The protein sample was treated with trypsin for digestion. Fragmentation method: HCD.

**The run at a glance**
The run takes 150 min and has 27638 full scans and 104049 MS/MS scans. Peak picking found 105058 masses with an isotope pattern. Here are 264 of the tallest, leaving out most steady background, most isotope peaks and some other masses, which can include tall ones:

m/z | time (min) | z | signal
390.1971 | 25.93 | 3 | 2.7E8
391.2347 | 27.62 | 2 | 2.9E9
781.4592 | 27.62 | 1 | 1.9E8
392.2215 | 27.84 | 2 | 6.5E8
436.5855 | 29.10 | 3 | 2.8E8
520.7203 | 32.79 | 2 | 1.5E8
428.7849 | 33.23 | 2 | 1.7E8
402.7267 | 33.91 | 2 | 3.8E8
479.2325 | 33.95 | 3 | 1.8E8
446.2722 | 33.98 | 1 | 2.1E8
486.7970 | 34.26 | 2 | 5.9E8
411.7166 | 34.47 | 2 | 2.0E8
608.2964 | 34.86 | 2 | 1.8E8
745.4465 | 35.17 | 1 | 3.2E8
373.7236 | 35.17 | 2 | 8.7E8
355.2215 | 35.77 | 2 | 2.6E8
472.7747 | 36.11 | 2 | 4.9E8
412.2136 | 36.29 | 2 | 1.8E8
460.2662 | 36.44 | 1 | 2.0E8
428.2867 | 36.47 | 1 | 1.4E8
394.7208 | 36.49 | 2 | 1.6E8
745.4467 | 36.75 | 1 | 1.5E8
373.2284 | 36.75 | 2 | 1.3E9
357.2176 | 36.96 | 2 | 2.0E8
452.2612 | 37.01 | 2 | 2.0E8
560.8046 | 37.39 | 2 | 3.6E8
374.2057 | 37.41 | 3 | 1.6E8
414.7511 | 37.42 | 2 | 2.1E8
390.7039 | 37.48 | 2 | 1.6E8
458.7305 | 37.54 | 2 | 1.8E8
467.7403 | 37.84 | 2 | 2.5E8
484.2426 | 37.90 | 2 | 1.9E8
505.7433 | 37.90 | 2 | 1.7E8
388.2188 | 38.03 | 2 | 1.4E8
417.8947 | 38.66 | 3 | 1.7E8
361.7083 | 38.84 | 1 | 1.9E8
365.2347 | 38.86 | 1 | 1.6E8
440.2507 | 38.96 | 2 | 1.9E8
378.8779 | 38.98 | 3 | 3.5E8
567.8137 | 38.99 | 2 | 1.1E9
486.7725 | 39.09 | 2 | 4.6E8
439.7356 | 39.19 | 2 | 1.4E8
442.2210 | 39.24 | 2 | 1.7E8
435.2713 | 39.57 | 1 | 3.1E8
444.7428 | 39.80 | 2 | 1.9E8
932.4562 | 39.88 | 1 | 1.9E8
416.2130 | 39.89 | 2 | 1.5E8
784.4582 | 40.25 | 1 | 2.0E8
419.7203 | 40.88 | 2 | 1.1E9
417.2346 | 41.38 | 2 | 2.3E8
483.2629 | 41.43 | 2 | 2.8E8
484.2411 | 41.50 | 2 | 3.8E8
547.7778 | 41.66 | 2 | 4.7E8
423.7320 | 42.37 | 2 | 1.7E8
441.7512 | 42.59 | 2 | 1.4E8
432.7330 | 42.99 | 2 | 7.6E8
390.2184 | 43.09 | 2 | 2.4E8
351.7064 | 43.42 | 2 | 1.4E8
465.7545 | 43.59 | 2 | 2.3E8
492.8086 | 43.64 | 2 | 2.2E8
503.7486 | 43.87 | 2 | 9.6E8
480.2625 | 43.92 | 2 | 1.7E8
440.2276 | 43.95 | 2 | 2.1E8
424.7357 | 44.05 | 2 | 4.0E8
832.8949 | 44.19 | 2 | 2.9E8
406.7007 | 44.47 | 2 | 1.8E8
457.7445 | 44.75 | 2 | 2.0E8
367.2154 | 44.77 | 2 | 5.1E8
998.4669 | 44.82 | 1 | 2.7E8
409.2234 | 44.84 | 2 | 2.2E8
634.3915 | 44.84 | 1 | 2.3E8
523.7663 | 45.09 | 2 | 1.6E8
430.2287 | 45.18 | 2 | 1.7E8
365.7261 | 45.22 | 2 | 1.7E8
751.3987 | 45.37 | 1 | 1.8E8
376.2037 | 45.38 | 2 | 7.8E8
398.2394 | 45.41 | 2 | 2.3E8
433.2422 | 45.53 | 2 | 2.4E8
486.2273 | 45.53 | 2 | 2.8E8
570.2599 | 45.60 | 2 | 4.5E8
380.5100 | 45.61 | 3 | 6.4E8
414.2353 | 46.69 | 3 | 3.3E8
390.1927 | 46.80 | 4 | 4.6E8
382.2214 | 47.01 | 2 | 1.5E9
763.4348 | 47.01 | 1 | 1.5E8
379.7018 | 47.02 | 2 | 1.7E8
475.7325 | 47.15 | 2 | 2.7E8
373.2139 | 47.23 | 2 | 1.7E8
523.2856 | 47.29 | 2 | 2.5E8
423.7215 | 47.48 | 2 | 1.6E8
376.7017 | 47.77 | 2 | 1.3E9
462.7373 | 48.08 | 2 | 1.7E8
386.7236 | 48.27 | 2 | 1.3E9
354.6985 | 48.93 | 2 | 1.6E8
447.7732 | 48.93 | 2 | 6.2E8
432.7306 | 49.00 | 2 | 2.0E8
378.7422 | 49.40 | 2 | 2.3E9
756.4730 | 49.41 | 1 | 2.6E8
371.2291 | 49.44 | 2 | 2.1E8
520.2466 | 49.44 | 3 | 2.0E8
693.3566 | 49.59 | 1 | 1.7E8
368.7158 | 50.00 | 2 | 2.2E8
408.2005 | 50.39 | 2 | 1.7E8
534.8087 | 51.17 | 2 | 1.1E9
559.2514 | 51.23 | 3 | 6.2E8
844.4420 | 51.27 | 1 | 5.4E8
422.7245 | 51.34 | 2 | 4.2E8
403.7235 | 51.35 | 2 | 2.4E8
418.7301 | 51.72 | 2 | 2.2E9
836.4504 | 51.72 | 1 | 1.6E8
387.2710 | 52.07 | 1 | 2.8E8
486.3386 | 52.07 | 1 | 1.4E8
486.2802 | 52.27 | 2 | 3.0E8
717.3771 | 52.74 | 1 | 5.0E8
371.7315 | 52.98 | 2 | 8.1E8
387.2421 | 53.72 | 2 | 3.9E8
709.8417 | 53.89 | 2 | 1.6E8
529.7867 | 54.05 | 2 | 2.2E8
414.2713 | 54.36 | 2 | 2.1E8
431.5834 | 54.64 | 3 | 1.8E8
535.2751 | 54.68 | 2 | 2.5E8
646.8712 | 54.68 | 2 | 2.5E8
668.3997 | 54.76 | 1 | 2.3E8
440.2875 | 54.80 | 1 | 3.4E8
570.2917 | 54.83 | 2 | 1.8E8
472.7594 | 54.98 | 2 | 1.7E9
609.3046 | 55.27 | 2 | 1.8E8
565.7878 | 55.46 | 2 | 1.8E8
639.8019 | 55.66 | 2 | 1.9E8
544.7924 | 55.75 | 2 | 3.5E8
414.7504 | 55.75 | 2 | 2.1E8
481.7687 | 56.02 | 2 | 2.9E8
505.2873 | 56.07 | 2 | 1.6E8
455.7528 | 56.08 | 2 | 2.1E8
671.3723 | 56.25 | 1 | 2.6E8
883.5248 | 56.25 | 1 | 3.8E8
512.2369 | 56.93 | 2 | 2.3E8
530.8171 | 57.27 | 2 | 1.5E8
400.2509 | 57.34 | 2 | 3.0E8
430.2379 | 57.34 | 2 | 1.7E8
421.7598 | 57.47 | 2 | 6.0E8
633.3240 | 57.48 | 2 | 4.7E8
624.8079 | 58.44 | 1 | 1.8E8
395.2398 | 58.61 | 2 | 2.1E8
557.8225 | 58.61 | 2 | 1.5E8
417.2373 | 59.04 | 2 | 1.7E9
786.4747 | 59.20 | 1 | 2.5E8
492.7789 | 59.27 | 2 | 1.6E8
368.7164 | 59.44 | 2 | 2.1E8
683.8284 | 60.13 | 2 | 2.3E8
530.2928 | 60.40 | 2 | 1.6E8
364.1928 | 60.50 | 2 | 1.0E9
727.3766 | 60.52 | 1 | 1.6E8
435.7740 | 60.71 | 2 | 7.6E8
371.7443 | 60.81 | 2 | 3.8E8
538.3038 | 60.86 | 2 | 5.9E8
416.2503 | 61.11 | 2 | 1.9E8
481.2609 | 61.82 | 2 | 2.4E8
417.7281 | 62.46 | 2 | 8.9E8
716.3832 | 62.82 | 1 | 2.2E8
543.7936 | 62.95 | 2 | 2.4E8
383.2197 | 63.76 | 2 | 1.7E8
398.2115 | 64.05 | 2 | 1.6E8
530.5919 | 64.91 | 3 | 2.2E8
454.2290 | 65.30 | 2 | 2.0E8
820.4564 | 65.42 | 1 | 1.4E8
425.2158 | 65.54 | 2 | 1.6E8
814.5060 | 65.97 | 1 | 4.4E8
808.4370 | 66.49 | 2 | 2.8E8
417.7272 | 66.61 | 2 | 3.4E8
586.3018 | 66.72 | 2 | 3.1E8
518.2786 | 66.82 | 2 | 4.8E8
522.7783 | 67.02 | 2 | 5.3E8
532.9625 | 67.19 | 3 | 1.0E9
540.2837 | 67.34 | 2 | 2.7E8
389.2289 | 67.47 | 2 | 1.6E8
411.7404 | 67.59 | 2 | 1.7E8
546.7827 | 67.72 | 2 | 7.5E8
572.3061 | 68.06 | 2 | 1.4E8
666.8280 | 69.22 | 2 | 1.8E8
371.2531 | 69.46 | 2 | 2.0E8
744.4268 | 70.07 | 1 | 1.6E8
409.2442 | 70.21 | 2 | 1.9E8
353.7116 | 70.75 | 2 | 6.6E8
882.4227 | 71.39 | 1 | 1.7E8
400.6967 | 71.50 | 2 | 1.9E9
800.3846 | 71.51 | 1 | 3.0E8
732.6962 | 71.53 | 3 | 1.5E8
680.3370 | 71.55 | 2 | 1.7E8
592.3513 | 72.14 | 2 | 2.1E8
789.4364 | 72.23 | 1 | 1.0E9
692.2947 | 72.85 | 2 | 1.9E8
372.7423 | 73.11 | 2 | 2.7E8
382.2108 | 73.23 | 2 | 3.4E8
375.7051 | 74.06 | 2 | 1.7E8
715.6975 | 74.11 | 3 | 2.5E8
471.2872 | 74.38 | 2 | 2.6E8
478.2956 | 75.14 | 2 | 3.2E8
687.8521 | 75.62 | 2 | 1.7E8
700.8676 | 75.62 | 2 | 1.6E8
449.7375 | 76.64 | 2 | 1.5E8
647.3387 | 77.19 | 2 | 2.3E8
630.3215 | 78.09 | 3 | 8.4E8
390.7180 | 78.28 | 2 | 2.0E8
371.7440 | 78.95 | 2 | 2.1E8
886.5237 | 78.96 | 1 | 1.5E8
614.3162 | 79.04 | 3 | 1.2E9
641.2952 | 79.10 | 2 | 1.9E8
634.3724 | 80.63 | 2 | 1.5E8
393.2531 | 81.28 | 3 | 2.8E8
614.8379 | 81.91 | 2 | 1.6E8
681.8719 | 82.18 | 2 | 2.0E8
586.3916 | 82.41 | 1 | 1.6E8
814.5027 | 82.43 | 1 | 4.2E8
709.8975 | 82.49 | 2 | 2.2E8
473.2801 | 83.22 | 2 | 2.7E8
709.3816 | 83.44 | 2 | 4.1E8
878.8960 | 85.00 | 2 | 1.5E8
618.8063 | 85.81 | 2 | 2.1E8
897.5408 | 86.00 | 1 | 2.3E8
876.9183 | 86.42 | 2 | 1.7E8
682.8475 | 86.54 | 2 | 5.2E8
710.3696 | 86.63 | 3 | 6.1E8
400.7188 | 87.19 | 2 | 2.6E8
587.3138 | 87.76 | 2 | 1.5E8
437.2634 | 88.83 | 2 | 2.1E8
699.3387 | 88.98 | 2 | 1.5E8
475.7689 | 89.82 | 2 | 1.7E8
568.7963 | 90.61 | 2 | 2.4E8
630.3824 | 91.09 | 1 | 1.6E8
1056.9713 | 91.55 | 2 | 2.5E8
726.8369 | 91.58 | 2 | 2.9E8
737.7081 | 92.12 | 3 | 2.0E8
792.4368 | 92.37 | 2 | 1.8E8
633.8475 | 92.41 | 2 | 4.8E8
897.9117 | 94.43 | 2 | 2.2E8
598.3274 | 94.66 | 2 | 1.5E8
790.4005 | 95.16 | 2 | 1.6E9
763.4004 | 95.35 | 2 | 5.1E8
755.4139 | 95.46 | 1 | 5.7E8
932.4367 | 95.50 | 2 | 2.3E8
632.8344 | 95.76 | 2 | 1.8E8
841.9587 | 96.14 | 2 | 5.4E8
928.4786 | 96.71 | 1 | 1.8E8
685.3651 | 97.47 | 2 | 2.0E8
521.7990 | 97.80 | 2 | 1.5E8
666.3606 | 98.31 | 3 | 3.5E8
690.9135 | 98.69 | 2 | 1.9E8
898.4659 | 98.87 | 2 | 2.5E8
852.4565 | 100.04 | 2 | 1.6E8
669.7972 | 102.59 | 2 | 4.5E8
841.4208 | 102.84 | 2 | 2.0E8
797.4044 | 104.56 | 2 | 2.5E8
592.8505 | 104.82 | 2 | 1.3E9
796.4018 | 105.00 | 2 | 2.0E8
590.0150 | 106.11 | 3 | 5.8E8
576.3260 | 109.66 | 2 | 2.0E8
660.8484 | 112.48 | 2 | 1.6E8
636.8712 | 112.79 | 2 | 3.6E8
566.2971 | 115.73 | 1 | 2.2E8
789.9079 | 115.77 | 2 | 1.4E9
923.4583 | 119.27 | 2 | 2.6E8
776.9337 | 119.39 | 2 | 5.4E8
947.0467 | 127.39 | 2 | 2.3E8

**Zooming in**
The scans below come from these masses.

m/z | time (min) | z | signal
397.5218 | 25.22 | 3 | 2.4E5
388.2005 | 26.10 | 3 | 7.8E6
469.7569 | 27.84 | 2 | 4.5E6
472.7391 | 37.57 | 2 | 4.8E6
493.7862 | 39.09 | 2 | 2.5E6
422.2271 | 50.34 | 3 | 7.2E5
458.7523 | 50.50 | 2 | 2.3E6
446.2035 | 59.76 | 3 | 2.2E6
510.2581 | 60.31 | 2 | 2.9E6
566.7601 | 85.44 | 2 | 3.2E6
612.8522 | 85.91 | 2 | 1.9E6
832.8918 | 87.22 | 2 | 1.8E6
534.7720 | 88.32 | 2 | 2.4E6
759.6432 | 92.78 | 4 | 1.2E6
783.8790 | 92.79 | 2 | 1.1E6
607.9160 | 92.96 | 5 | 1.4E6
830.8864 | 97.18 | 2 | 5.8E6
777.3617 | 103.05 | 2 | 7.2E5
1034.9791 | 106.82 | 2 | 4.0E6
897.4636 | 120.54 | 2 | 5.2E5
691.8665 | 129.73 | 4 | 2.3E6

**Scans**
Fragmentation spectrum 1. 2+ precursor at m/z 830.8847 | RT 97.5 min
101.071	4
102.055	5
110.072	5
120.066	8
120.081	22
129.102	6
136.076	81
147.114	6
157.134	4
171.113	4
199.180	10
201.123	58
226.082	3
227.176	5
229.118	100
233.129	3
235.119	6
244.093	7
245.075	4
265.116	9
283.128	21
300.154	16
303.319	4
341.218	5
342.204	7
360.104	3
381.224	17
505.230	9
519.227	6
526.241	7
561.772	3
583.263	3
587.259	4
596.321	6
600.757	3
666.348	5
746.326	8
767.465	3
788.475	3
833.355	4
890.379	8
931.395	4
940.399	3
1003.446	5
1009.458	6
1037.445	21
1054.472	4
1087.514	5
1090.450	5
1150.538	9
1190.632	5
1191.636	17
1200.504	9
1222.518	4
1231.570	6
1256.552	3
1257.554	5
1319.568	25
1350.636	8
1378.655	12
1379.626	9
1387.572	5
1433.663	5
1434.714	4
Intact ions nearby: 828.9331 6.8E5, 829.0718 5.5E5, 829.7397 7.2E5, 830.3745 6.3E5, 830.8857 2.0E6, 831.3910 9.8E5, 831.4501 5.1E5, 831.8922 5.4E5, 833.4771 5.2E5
Assigned peaks: 102.055 y1-18 | 110.072 imm. H | 120.066 y1 | 120.081 imm. F | 136.076 imm. Y | 201.123 a2 | 229.118 b2 | 265.116 y2-18 | 283.128 y2 | 342.204 b3 | 526.241 int PYGAH | 583.263 int PYGAHG | 931.395 y8 | 1087.514 b10 | 1222.518 y11 | 1231.570 b12 | 1319.568 y12 | 1378.655 b13
Peptide: VELPYGAHGYSGFYT
Estimated probability: 0.99

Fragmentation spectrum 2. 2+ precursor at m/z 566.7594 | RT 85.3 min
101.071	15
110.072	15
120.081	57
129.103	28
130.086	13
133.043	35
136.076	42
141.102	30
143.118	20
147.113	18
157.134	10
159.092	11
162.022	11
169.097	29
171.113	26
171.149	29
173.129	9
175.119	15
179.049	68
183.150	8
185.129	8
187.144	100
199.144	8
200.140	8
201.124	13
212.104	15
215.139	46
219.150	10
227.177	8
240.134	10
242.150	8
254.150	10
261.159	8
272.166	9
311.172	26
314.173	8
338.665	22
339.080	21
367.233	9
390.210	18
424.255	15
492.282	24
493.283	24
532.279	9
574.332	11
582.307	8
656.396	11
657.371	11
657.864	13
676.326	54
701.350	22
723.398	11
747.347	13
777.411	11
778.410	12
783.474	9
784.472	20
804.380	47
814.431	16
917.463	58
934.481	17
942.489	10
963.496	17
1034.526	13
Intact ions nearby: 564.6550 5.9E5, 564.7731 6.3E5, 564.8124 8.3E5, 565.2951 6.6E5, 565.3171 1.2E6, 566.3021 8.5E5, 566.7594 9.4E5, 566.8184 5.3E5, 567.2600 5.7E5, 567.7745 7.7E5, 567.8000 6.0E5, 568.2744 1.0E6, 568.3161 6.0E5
Assigned peaks: 133.043 imm. C(cam) | 179.049 y1 | 212.104 b2 | 311.172 b3 | 339.080 y2 | 424.255 b4 | 723.398 b7 | 777.411 b8-17
Peptide: NPVILADAC(cam)C(cam)
Estimated probability: 0.90

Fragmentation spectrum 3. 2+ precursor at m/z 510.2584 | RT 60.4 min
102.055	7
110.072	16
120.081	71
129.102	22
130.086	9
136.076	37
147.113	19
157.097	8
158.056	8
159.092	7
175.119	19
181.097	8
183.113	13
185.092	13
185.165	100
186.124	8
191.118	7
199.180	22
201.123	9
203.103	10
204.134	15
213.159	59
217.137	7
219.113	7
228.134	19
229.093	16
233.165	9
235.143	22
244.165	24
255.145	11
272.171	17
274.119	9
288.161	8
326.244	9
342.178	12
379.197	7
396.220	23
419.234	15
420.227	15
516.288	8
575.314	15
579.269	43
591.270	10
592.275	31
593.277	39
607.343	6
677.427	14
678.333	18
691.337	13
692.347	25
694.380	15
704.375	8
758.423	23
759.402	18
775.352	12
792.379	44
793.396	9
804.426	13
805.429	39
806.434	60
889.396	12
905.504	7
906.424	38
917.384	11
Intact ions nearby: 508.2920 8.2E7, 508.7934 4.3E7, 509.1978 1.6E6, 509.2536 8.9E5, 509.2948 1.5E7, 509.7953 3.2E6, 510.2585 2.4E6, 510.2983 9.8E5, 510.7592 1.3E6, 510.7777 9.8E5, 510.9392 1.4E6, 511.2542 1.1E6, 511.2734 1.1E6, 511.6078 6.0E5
Assigned peaks: 120.081 imm. F | 175.119 y1 | 228.134 b2 | 255.145 y2-17 | 272.171 y2 | 342.178 b3 | 419.234 y3 | 579.269 y4 | 678.333 y5 | 775.352 y6-17 | 792.379 y6 | 889.396 y7-17 | 906.424 y7
Peptide: INNVC(cam)FPR
Estimated probability: 0.99

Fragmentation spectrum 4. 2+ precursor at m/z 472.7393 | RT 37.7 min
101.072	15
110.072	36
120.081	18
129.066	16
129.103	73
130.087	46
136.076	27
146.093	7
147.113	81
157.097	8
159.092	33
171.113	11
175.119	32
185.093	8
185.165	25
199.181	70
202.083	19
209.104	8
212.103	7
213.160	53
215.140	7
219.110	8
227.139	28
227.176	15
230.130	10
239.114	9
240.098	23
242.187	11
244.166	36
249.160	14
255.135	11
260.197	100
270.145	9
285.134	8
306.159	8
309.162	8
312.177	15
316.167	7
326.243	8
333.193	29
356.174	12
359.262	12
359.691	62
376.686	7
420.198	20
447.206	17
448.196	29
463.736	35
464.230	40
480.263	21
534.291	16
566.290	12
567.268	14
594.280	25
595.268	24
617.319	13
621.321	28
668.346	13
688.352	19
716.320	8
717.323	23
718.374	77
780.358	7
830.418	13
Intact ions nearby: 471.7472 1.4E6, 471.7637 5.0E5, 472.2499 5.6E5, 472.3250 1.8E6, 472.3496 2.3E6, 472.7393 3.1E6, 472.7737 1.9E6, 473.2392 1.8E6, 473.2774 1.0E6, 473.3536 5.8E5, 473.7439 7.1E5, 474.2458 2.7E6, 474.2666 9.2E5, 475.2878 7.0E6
Assigned peaks: 101.072 a1 | 110.072 imm. H | 120.081 imm. F | 129.103 y1-18 | 130.087 y1-17 | 147.113 y1 | 159.092 imm. W | 239.114 b2-18 | 240.098 b2-17 | 309.162 y4(2+) | 316.167 y2-17 | 333.193 y2 | 356.174 int AHF | 447.206 b4-18 | 448.196 b4-17 | 463.736 precursor-18(2+) | 464.230 precursor-17(2+) | 480.263 y3 | 594.280 b5-18 | 595.268 b5-17 | 617.319 y4 | 688.352 y5 | 780.358 b6-18
Peptide: QQAHFWK
Estimated probability: 0.99

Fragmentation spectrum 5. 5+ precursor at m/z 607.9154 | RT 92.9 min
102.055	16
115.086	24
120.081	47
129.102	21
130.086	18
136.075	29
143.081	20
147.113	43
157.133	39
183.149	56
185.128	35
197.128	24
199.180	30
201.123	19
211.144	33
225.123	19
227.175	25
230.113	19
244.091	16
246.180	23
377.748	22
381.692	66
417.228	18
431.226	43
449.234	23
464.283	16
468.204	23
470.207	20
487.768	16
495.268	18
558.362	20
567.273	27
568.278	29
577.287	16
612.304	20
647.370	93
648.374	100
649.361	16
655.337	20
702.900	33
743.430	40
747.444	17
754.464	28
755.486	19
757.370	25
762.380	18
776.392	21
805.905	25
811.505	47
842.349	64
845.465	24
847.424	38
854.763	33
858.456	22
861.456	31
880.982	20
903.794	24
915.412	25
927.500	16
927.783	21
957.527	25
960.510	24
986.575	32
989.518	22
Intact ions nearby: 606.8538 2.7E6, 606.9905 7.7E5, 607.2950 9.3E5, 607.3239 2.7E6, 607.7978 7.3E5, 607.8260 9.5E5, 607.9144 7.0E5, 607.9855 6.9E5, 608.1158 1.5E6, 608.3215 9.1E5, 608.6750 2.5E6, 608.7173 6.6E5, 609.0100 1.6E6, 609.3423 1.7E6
Assigned peaks: 102.055 imm. E | 120.081 imm. F | 129.102 y1-18 | 130.086 y1-17 | 136.075 imm. Y | 147.113 y1 | 157.133 a2 | 185.128 b2 | 612.304 y5 | 702.900 y12(2+) | 845.465 y15(2+) | 854.763 y23(3+) | 880.982 y16(2+) | 903.794 y24(3+)
Peptide: IAAAFGNC(cam)HGLYAGDIALRPEILAEHQK
Estimated probability: 0.90

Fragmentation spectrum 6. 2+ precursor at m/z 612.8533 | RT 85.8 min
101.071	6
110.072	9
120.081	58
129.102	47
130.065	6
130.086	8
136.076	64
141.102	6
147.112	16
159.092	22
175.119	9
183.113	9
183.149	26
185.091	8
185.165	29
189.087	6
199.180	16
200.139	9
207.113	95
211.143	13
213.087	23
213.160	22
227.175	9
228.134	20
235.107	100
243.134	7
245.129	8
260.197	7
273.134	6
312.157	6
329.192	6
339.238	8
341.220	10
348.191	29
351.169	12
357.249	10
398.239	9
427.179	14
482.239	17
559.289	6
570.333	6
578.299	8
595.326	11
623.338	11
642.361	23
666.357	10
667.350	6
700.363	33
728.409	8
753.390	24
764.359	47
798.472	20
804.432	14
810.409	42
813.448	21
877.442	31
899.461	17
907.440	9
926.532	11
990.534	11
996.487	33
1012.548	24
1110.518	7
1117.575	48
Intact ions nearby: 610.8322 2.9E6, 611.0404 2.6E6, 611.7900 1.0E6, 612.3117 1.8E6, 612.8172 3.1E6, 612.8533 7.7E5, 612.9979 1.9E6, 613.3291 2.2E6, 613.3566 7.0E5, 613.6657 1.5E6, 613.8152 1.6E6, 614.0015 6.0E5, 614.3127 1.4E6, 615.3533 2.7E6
Assigned peaks: 101.071 imm. Q | 120.081 imm. F | 129.102 y1-18 | 130.086 y1-17 | 147.112 y1 | 185.165 a2 | 213.160 b2 | 341.220 y3 | 398.239 y4 | 642.361 y6 | 753.390 y7-17 | 899.461 y8 | 1012.548 y9
Peptide: VLIEQPFGPPK
Estimated probability: 0.99

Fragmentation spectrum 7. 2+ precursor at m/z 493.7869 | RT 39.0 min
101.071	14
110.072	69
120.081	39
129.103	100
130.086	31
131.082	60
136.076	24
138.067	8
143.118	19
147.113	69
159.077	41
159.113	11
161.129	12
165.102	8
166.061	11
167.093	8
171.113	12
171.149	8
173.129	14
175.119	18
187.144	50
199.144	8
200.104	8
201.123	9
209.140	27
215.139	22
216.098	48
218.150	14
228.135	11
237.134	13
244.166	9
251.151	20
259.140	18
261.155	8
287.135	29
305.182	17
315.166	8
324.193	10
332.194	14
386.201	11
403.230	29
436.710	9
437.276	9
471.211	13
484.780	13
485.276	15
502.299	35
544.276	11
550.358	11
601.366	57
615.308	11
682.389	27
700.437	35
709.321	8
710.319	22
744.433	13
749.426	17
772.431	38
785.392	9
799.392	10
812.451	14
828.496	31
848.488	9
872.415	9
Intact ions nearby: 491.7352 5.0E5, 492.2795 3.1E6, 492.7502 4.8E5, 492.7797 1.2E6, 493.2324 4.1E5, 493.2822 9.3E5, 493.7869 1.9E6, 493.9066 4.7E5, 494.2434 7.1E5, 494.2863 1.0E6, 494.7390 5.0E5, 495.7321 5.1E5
Assigned peaks: 129.103 y1-18 | 130.086 y1-17 | 131.082 a2 | 147.113 y1 | 159.077 b2 | 200.104 int AGA | 201.123 y2-17 | 216.098 b3 | 218.150 y2 | 228.135 int GAV | 259.140 a4 | 287.135 b4 | 315.166 y3-17 | 332.194 y3 | 386.201 b5 | 403.230 y4 | 484.780 precursor-18(2+) | 485.276 b6 | 502.299 y5 | 601.366 y6 | 700.437 y7 | 828.496 y9
Peptide: SAGAVVVANAK
Estimated probability: 0.99

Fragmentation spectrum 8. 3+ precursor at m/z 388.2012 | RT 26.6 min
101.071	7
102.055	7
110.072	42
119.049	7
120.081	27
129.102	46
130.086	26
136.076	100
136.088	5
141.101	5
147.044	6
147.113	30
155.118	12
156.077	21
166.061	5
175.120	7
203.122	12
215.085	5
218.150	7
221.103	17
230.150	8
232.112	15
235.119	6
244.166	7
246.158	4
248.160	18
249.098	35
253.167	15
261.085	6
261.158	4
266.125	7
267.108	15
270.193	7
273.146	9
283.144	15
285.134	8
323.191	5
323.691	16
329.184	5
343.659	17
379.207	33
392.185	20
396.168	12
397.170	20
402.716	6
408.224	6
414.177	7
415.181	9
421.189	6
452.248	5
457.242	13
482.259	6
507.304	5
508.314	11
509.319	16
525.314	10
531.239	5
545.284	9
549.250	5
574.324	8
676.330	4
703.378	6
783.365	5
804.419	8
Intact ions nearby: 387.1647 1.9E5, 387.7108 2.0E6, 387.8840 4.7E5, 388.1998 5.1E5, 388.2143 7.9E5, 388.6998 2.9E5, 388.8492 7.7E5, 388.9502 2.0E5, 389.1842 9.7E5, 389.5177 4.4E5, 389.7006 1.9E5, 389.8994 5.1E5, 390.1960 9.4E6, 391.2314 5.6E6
Assigned peaks: 102.055 imm. E | 129.102 y1-18 | 130.086 y1-17 | 147.113 y1 | 232.112 a2 | 402.716 y7(2+) | 452.248 y8(2+) | 574.324 y5 | 703.378 y6 | 804.419 y7
Peptide: C(cam)VVTESRPSK
Estimated probability: 0.90

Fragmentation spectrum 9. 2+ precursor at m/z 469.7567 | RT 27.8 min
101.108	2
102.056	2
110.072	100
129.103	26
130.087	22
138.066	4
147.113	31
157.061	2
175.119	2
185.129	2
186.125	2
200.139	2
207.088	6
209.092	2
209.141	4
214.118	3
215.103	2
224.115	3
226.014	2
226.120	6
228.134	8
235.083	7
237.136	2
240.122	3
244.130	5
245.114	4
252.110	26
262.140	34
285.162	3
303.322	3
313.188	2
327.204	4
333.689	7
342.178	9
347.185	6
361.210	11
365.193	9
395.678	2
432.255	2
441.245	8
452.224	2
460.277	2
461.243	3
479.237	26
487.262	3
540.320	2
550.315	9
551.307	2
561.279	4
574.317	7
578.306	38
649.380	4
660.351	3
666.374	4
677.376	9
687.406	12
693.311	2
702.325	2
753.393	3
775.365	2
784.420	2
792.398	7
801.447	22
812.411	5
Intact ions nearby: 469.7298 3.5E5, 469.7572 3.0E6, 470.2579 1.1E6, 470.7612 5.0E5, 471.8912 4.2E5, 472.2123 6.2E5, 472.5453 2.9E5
Assigned peaks: 101.108 imm. K | 110.072 imm. H | 129.103 y1-18 | 130.087 y1-17 | 147.113 y1 | 186.125 int NV-28 | 200.139 int NI-28 | 214.118 int NV | 215.103 int VD | 224.115 a2 | 228.134 int NI | 235.083 b2-17 | 240.122 b4(2+) | 244.130 y2-18 | 245.114 y2-17 | 252.110 b2 | 262.140 y2 | 313.188 int NVV | 327.204 int INV | 342.178 int NIN | 347.185 b3-18 | 361.210 y3 | 365.193 b3 | 441.245 int NINV | 460.277 y4 | 461.243 precursor-17(2+) | 479.237 b4 | 550.315 a5 | 561.279 b5-17 | 574.317 y5 | 578.306 b5 | 649.380 a6 | 660.351 b6-17 | 677.376 b6 | 687.406 y6 | 784.420 y7-17 | 792.398 b7 | 801.447 y7
Peptide: HNINVVDK
Estimated probability: 0.99

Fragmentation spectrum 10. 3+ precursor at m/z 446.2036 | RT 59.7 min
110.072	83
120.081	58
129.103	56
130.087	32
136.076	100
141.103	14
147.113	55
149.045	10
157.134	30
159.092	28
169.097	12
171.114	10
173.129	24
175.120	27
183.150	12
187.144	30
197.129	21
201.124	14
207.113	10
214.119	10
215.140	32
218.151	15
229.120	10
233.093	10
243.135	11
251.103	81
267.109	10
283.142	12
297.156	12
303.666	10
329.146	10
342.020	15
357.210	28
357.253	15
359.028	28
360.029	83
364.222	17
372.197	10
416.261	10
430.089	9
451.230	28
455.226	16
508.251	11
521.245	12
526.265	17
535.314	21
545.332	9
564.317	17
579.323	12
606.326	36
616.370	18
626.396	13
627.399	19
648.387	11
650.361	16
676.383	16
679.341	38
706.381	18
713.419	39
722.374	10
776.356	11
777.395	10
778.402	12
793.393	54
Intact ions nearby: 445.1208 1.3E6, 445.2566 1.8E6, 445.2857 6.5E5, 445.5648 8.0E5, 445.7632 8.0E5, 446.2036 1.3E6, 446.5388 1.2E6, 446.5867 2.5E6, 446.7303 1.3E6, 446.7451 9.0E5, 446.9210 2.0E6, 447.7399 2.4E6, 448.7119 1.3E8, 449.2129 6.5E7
Assigned peaks: 110.072 imm. H | 129.103 y1-18 | 130.087 y1-17 | 136.076 imm. Y | 147.113 y1 | 159.092 imm. W | 251.103 a2 | 297.156 int PQA | 303.666 y5(2+) | 372.197 y6(2+) | 521.245 y8-17(2+) | 606.326 y5
Peptide: DYWEHPQAYK
Estimated probability: 0.60

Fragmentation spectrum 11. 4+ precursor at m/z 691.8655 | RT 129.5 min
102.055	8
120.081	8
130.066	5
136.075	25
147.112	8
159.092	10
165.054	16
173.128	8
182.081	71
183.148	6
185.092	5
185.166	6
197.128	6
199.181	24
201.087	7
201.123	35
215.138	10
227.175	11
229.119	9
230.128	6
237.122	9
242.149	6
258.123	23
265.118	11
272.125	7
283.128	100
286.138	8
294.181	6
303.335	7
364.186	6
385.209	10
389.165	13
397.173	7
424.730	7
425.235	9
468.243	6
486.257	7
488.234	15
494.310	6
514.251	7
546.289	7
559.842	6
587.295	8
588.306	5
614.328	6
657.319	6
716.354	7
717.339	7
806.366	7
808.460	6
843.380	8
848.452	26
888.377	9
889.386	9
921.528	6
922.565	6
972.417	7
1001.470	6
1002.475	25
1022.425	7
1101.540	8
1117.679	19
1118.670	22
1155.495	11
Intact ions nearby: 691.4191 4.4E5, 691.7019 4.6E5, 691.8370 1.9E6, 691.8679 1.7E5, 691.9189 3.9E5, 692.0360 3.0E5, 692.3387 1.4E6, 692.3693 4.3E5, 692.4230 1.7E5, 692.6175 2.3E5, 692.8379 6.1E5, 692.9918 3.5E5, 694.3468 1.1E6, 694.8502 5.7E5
Assigned peaks: nothing assigned
Peptide: unidentified

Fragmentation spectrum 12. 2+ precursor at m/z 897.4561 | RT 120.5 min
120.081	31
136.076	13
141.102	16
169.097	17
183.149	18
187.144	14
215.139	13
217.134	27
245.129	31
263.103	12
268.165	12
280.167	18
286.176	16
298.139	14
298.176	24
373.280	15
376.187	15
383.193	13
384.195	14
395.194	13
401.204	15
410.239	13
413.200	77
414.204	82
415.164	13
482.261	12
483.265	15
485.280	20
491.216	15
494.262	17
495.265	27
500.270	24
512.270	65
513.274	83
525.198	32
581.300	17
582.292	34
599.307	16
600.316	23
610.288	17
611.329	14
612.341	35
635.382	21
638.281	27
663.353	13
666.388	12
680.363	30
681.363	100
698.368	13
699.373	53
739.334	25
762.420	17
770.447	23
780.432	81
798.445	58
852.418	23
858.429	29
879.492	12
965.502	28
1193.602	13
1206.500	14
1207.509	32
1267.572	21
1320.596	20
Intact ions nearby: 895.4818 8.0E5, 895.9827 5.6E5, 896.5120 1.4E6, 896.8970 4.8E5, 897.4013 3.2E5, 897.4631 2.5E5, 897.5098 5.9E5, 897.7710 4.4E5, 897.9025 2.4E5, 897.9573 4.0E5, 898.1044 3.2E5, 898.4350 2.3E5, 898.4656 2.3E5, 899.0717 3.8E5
Assigned peaks: 120.081 imm. F | 187.144 a2 | 215.139 b2 | 739.334 y6 | 852.418 y7 | 965.502 y8 | 1193.602 y10
Peptide: TLSPAMDILISSNFER
Estimated probability: 0.60

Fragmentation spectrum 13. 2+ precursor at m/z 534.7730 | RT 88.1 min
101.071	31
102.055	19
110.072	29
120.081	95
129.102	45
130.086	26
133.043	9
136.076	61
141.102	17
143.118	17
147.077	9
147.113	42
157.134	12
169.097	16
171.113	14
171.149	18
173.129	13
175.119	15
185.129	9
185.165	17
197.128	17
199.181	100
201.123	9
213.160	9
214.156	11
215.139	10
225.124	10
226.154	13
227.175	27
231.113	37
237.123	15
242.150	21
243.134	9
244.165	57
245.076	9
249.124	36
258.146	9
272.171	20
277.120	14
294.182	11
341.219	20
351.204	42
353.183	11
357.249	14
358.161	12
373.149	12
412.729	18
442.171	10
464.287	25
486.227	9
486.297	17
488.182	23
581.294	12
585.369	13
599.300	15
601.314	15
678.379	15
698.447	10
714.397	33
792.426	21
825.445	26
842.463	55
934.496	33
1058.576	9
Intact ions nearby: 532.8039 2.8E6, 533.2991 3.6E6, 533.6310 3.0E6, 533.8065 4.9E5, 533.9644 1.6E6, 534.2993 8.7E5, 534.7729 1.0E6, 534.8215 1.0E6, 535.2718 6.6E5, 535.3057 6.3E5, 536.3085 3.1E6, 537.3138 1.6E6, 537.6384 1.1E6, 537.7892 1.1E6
Assigned peaks: 102.055 a1 | 120.081 imm. F | 129.102 y1-18 | 130.086 y1-17 | 147.113 y1 | 249.124 a2 | 277.120 b2 | 294.182 y2 | 351.204 y3 | 373.149 b3-18 | 464.287 y4 | 488.182 b4-18 | 678.379 y6 | 792.426 y7
Peptide: EFNDVIGFK
Estimated probability: 0.99

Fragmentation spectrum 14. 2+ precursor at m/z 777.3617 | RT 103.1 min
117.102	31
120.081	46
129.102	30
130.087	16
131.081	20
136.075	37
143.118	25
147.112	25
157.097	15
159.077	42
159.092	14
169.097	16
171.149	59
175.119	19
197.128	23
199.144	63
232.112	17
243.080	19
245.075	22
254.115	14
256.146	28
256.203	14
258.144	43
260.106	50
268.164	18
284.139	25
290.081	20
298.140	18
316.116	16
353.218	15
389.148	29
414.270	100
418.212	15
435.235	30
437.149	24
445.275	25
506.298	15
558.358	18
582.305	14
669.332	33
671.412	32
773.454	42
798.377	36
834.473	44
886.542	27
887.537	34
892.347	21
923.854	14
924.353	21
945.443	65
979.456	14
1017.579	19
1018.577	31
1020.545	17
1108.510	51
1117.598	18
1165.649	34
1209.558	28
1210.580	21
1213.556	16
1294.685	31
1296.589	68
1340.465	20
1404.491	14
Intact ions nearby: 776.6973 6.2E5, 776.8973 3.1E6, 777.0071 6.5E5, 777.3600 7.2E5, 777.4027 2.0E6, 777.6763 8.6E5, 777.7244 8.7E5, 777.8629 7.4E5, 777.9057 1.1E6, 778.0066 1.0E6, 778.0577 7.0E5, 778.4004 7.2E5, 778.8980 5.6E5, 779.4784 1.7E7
Assigned peaks: 120.081 imm. F | 131.081 a2 | 136.075 imm. Y | 159.077 b2 | 175.119 y1 | 258.144 b3 | 418.212 y3-17 | 435.235 y3 | 582.305 y4 | 669.332 y5 | 798.377 y6 | 945.443 y7 | 1108.510 y8 | 1209.558 y9 | 1296.589 y10
Peptide: SAVSTYFESFPYR
Estimated probability: 0.90

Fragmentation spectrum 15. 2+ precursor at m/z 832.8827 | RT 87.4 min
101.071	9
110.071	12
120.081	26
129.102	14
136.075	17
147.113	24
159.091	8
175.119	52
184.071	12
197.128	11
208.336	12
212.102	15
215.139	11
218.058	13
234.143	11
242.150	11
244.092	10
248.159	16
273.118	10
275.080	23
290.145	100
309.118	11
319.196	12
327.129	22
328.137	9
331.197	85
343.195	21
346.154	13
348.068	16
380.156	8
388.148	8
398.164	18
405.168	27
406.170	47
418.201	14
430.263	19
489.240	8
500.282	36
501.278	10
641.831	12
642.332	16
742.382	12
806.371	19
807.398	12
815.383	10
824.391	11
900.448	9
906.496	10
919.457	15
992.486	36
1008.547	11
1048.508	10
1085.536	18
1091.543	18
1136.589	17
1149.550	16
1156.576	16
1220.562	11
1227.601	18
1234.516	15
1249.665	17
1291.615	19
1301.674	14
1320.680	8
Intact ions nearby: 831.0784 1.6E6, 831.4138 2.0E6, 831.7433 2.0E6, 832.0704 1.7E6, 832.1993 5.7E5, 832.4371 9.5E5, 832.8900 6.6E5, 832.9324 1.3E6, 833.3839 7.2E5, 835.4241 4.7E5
Assigned peaks: 175.119 y1 | 218.058 b2 | 242.150 int VAA | 244.092 int GAD | 273.118 y2-17 | 275.080 b3 | 290.145 y2 | 343.195 int VAAT | 418.201 y4 | 489.240 y5 | 742.382 y8-64 | 806.371 y8 | 919.457 y9 | 1048.508 y10 | 1149.550 y11 | 1291.615 y13
Peptide: GC(cam)GVAATELGM(ox)LAGADR
Estimated probability: 0.90

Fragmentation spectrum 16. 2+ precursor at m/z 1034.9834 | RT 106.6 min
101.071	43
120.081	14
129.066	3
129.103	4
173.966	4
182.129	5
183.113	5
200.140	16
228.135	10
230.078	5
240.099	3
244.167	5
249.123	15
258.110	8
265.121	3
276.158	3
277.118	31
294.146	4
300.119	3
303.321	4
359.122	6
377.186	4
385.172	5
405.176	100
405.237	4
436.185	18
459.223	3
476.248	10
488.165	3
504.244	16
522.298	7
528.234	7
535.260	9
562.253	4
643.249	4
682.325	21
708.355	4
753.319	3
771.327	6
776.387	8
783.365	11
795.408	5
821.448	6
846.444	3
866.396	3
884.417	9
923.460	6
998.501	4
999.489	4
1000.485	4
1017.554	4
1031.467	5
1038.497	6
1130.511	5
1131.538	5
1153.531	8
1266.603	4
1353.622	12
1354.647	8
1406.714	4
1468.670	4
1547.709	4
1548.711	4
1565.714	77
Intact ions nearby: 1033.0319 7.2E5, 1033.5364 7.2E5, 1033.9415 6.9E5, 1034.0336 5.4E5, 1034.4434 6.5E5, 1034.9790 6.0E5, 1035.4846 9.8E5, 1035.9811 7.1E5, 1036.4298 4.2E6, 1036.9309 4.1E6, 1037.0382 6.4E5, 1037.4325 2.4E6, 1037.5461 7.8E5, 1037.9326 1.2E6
Assigned peaks: 101.071 imm. Q | 120.081 imm. F | 129.103 y1-18 | 200.140 int QV-28 | 228.135 int QV | 240.099 int EQ-18 | 249.123 a2 | 258.110 int EQ | 276.158 y2 | 277.118 b2 | 300.119 int PDS | 359.122 int DDQ | 377.186 a3 | 405.176 b3 | 436.185 y3 | 476.248 a4 | 504.244 b4 | 528.234 int PDSLD | 535.260 y4 | 682.325 y5 | 783.365 y13(2+) | 795.408 y6 | 923.460 y7 | 1031.467 b9 | 1038.497 y8 | 1153.531 y9 | 1266.603 y10 | 1353.622 y11 | 1468.670 y12 | 1547.709 y13-18 | 1548.711 y13-17 | 1565.714 y13
Peptide: FEQVPDSLDDQIFVC(cam)EK
Estimated probability: 0.99

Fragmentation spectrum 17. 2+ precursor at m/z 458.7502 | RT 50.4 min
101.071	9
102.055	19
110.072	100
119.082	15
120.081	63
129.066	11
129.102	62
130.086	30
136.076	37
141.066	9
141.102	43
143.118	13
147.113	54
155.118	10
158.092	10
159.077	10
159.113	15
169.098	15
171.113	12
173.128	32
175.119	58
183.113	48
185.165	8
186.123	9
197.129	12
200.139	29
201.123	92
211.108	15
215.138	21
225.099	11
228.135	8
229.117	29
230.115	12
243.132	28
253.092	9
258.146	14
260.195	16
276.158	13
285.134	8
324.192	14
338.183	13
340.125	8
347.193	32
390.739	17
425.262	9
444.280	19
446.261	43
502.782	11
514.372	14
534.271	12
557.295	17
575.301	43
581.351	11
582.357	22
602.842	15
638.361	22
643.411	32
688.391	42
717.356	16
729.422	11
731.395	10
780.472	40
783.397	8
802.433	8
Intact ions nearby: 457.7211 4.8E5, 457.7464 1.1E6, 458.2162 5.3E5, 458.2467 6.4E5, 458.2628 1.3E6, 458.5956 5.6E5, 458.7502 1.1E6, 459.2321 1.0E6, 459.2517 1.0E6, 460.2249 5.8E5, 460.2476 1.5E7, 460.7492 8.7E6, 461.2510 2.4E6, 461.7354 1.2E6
Assigned peaks: 102.055 a1 | 129.102 y1-18 | 130.086 y1-17 | 147.113 y1 | 201.123 a2 | 211.108 b2-18 | 229.117 b2 | 258.146 y2-18 | 276.158 y2 | 324.192 b3-18 | 347.193 y3 | 446.261 y4 | 557.295 y5-18 | 575.301 y5 | 688.391 y6
Peptide: EVLEVAEK
Estimated probability: 0.99

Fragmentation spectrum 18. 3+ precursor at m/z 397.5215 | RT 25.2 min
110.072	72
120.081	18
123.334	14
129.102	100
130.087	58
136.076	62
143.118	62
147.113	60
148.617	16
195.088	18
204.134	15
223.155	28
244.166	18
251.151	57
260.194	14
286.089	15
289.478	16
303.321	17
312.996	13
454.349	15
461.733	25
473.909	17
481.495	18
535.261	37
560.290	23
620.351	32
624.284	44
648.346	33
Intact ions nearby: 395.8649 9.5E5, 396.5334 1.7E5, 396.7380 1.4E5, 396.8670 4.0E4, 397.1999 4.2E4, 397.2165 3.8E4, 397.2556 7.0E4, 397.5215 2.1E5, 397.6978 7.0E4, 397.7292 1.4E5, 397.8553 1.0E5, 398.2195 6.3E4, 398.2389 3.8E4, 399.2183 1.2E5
Assigned peaks: nothing assigned
Peptide: unassigned

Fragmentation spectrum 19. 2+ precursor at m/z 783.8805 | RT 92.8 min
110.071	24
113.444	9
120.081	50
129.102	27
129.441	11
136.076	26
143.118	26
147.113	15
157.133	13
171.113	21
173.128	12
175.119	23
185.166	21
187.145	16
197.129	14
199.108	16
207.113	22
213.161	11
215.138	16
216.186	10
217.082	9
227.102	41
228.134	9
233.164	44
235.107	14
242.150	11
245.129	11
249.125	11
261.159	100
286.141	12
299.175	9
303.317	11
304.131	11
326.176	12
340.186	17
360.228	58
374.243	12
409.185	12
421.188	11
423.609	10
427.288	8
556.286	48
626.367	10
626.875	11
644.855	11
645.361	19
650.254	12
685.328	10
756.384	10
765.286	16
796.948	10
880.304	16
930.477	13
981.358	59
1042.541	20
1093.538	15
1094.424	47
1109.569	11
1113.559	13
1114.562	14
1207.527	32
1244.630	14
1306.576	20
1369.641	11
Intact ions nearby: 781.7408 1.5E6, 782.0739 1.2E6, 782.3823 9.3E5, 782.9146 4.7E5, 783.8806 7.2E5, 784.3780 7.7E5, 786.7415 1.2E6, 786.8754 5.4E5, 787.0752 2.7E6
Assigned peaks: 120.081 imm. F | 129.102 y1-18 | 147.113 y1 | 233.164 a2 | 261.159 b2 | 360.228 b3 | 421.188 y3 | 427.288 int VILT | 650.254 y5 | 765.286 y6 | 880.304 y7 | 981.358 y8 | 1094.424 y9 | 1207.527 y10 | 1306.576 y11
Peptide: IFVILTDDNDNC(cam)K
Estimated probability: 0.99

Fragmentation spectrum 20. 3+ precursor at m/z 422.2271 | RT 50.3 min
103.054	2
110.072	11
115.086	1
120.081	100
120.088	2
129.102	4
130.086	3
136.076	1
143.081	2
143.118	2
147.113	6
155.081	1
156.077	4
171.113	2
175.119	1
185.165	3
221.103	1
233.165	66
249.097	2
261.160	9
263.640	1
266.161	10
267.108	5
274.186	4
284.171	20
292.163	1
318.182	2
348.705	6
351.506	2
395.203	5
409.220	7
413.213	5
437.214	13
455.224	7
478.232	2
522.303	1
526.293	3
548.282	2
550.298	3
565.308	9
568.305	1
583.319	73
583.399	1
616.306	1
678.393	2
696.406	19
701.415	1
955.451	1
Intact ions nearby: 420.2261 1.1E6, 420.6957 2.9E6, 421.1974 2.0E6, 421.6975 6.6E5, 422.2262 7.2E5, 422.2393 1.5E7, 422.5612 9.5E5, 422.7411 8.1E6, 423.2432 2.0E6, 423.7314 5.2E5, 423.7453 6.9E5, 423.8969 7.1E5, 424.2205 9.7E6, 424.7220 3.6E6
Assigned peaks: 110.072 imm. H | 175.119 y1 | 185.165 a2 | 263.640 y4(2+) | 274.186 y2 | 351.506 y10(3+) | 478.232 y9(2+) | 955.451 y9
Peptide: VLPGASDVHDVR
Estimated probability: 0.90

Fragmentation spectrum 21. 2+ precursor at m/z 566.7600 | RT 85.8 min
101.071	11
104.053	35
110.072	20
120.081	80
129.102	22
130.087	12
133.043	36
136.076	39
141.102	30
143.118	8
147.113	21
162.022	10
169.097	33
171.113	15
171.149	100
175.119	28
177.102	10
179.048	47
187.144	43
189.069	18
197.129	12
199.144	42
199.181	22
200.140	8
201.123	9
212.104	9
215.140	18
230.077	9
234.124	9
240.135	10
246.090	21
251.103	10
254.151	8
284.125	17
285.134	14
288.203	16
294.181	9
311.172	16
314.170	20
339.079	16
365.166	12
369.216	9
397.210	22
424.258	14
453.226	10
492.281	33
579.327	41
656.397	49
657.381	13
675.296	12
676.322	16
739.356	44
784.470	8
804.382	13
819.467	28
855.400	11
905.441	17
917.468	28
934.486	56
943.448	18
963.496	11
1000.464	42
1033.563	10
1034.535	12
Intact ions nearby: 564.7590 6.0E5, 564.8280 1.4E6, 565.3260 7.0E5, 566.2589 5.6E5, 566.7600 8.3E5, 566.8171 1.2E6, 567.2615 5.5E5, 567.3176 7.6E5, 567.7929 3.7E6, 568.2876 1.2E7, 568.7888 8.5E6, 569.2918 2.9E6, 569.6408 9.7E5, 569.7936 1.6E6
Same precursor as scan 2. Shared peaks include that scan's b2, b3, b4, y1 and y2.
Assigned peaks: 133.043 imm. C(cam) | 179.048 y1 | 212.104 b2 | 311.172 b3 | 339.079 y2 | 424.258 b4 | 1000.464 y9-18
Peptide: NPVILADAC(cam)C(cam)
Estimated probability: 0.75

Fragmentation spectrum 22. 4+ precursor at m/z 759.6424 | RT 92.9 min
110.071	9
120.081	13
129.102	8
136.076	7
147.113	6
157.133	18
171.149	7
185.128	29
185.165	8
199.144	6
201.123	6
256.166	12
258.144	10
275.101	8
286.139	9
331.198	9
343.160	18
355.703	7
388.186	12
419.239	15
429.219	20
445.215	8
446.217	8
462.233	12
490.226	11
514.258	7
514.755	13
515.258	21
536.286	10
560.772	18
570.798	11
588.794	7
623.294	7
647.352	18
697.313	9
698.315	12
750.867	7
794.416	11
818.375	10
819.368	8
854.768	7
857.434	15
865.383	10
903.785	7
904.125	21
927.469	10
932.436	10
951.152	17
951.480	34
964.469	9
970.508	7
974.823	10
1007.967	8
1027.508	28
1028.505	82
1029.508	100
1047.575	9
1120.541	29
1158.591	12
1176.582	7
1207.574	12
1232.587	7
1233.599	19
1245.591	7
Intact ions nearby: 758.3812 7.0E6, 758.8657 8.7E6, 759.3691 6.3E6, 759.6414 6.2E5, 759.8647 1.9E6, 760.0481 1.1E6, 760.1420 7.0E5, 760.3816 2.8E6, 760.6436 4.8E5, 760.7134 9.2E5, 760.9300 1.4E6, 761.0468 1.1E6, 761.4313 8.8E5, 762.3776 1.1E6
Same neutral mass as scan 5, in a different charge state and at about the same time. Shared peaks include scan 5's b2, y1, y23(3+) and y24(3+).
Assigned peaks: 110.071 imm. H | 120.081 imm. F | 129.102 y1-18 | 136.076 imm. Y | 147.113 y1 | 157.133 a2 | 185.128 b2 | 256.166 b3 | 258.144 y2-17 | 854.768 y23(3+) | 903.785 y24(3+) | 904.125 y24(3+) M+1 | 927.469 y25(3+) | 951.152 y26(3+) | 951.480 y26(3+) M+1 | 974.823 y27(3+) | 1047.575 y19(2+)
Peptide: IAAAFGNC(cam)HGLYAGDIALRPEILAEHQK
Estimated probability: 0.90

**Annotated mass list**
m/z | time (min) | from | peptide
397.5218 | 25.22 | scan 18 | unassigned
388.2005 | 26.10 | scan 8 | C(cam)VVTESRPSK
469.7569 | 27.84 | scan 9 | HNINVVDK
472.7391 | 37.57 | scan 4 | QQAHFWK
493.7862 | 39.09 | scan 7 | SAGAVVVANAK
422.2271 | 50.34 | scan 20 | VLPGASDVHDVR
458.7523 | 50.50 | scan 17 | EVLEVAEK
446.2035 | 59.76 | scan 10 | DYWEHPQAYK (uncertain)
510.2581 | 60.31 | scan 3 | INNVC(cam)FPR
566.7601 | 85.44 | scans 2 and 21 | NPVILADAC(cam)C(cam)
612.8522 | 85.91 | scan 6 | VLIEQPFGPPK
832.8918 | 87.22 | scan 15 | GC(cam)GVAATELGM(ox)LAGADR
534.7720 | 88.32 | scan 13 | EFNDVIGFK
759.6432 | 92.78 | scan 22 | IAAAFGNC(cam)HGLYAGDIALRPEILAEHQK
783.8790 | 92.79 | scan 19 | IFVILTDDNDNC(cam)K
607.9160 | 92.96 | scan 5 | IAAAFGNC(cam)HGLYAGDIALRPEILAEHQK
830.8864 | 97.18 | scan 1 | VELPYGAHGYSGFYT
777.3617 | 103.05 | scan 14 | SAVSTYFESFPYR
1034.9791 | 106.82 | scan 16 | FEQVPDSLDDQIFVC(cam)EK
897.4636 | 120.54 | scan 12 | TLSPAMDILISSNFER (uncertain)
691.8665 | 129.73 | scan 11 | unassigned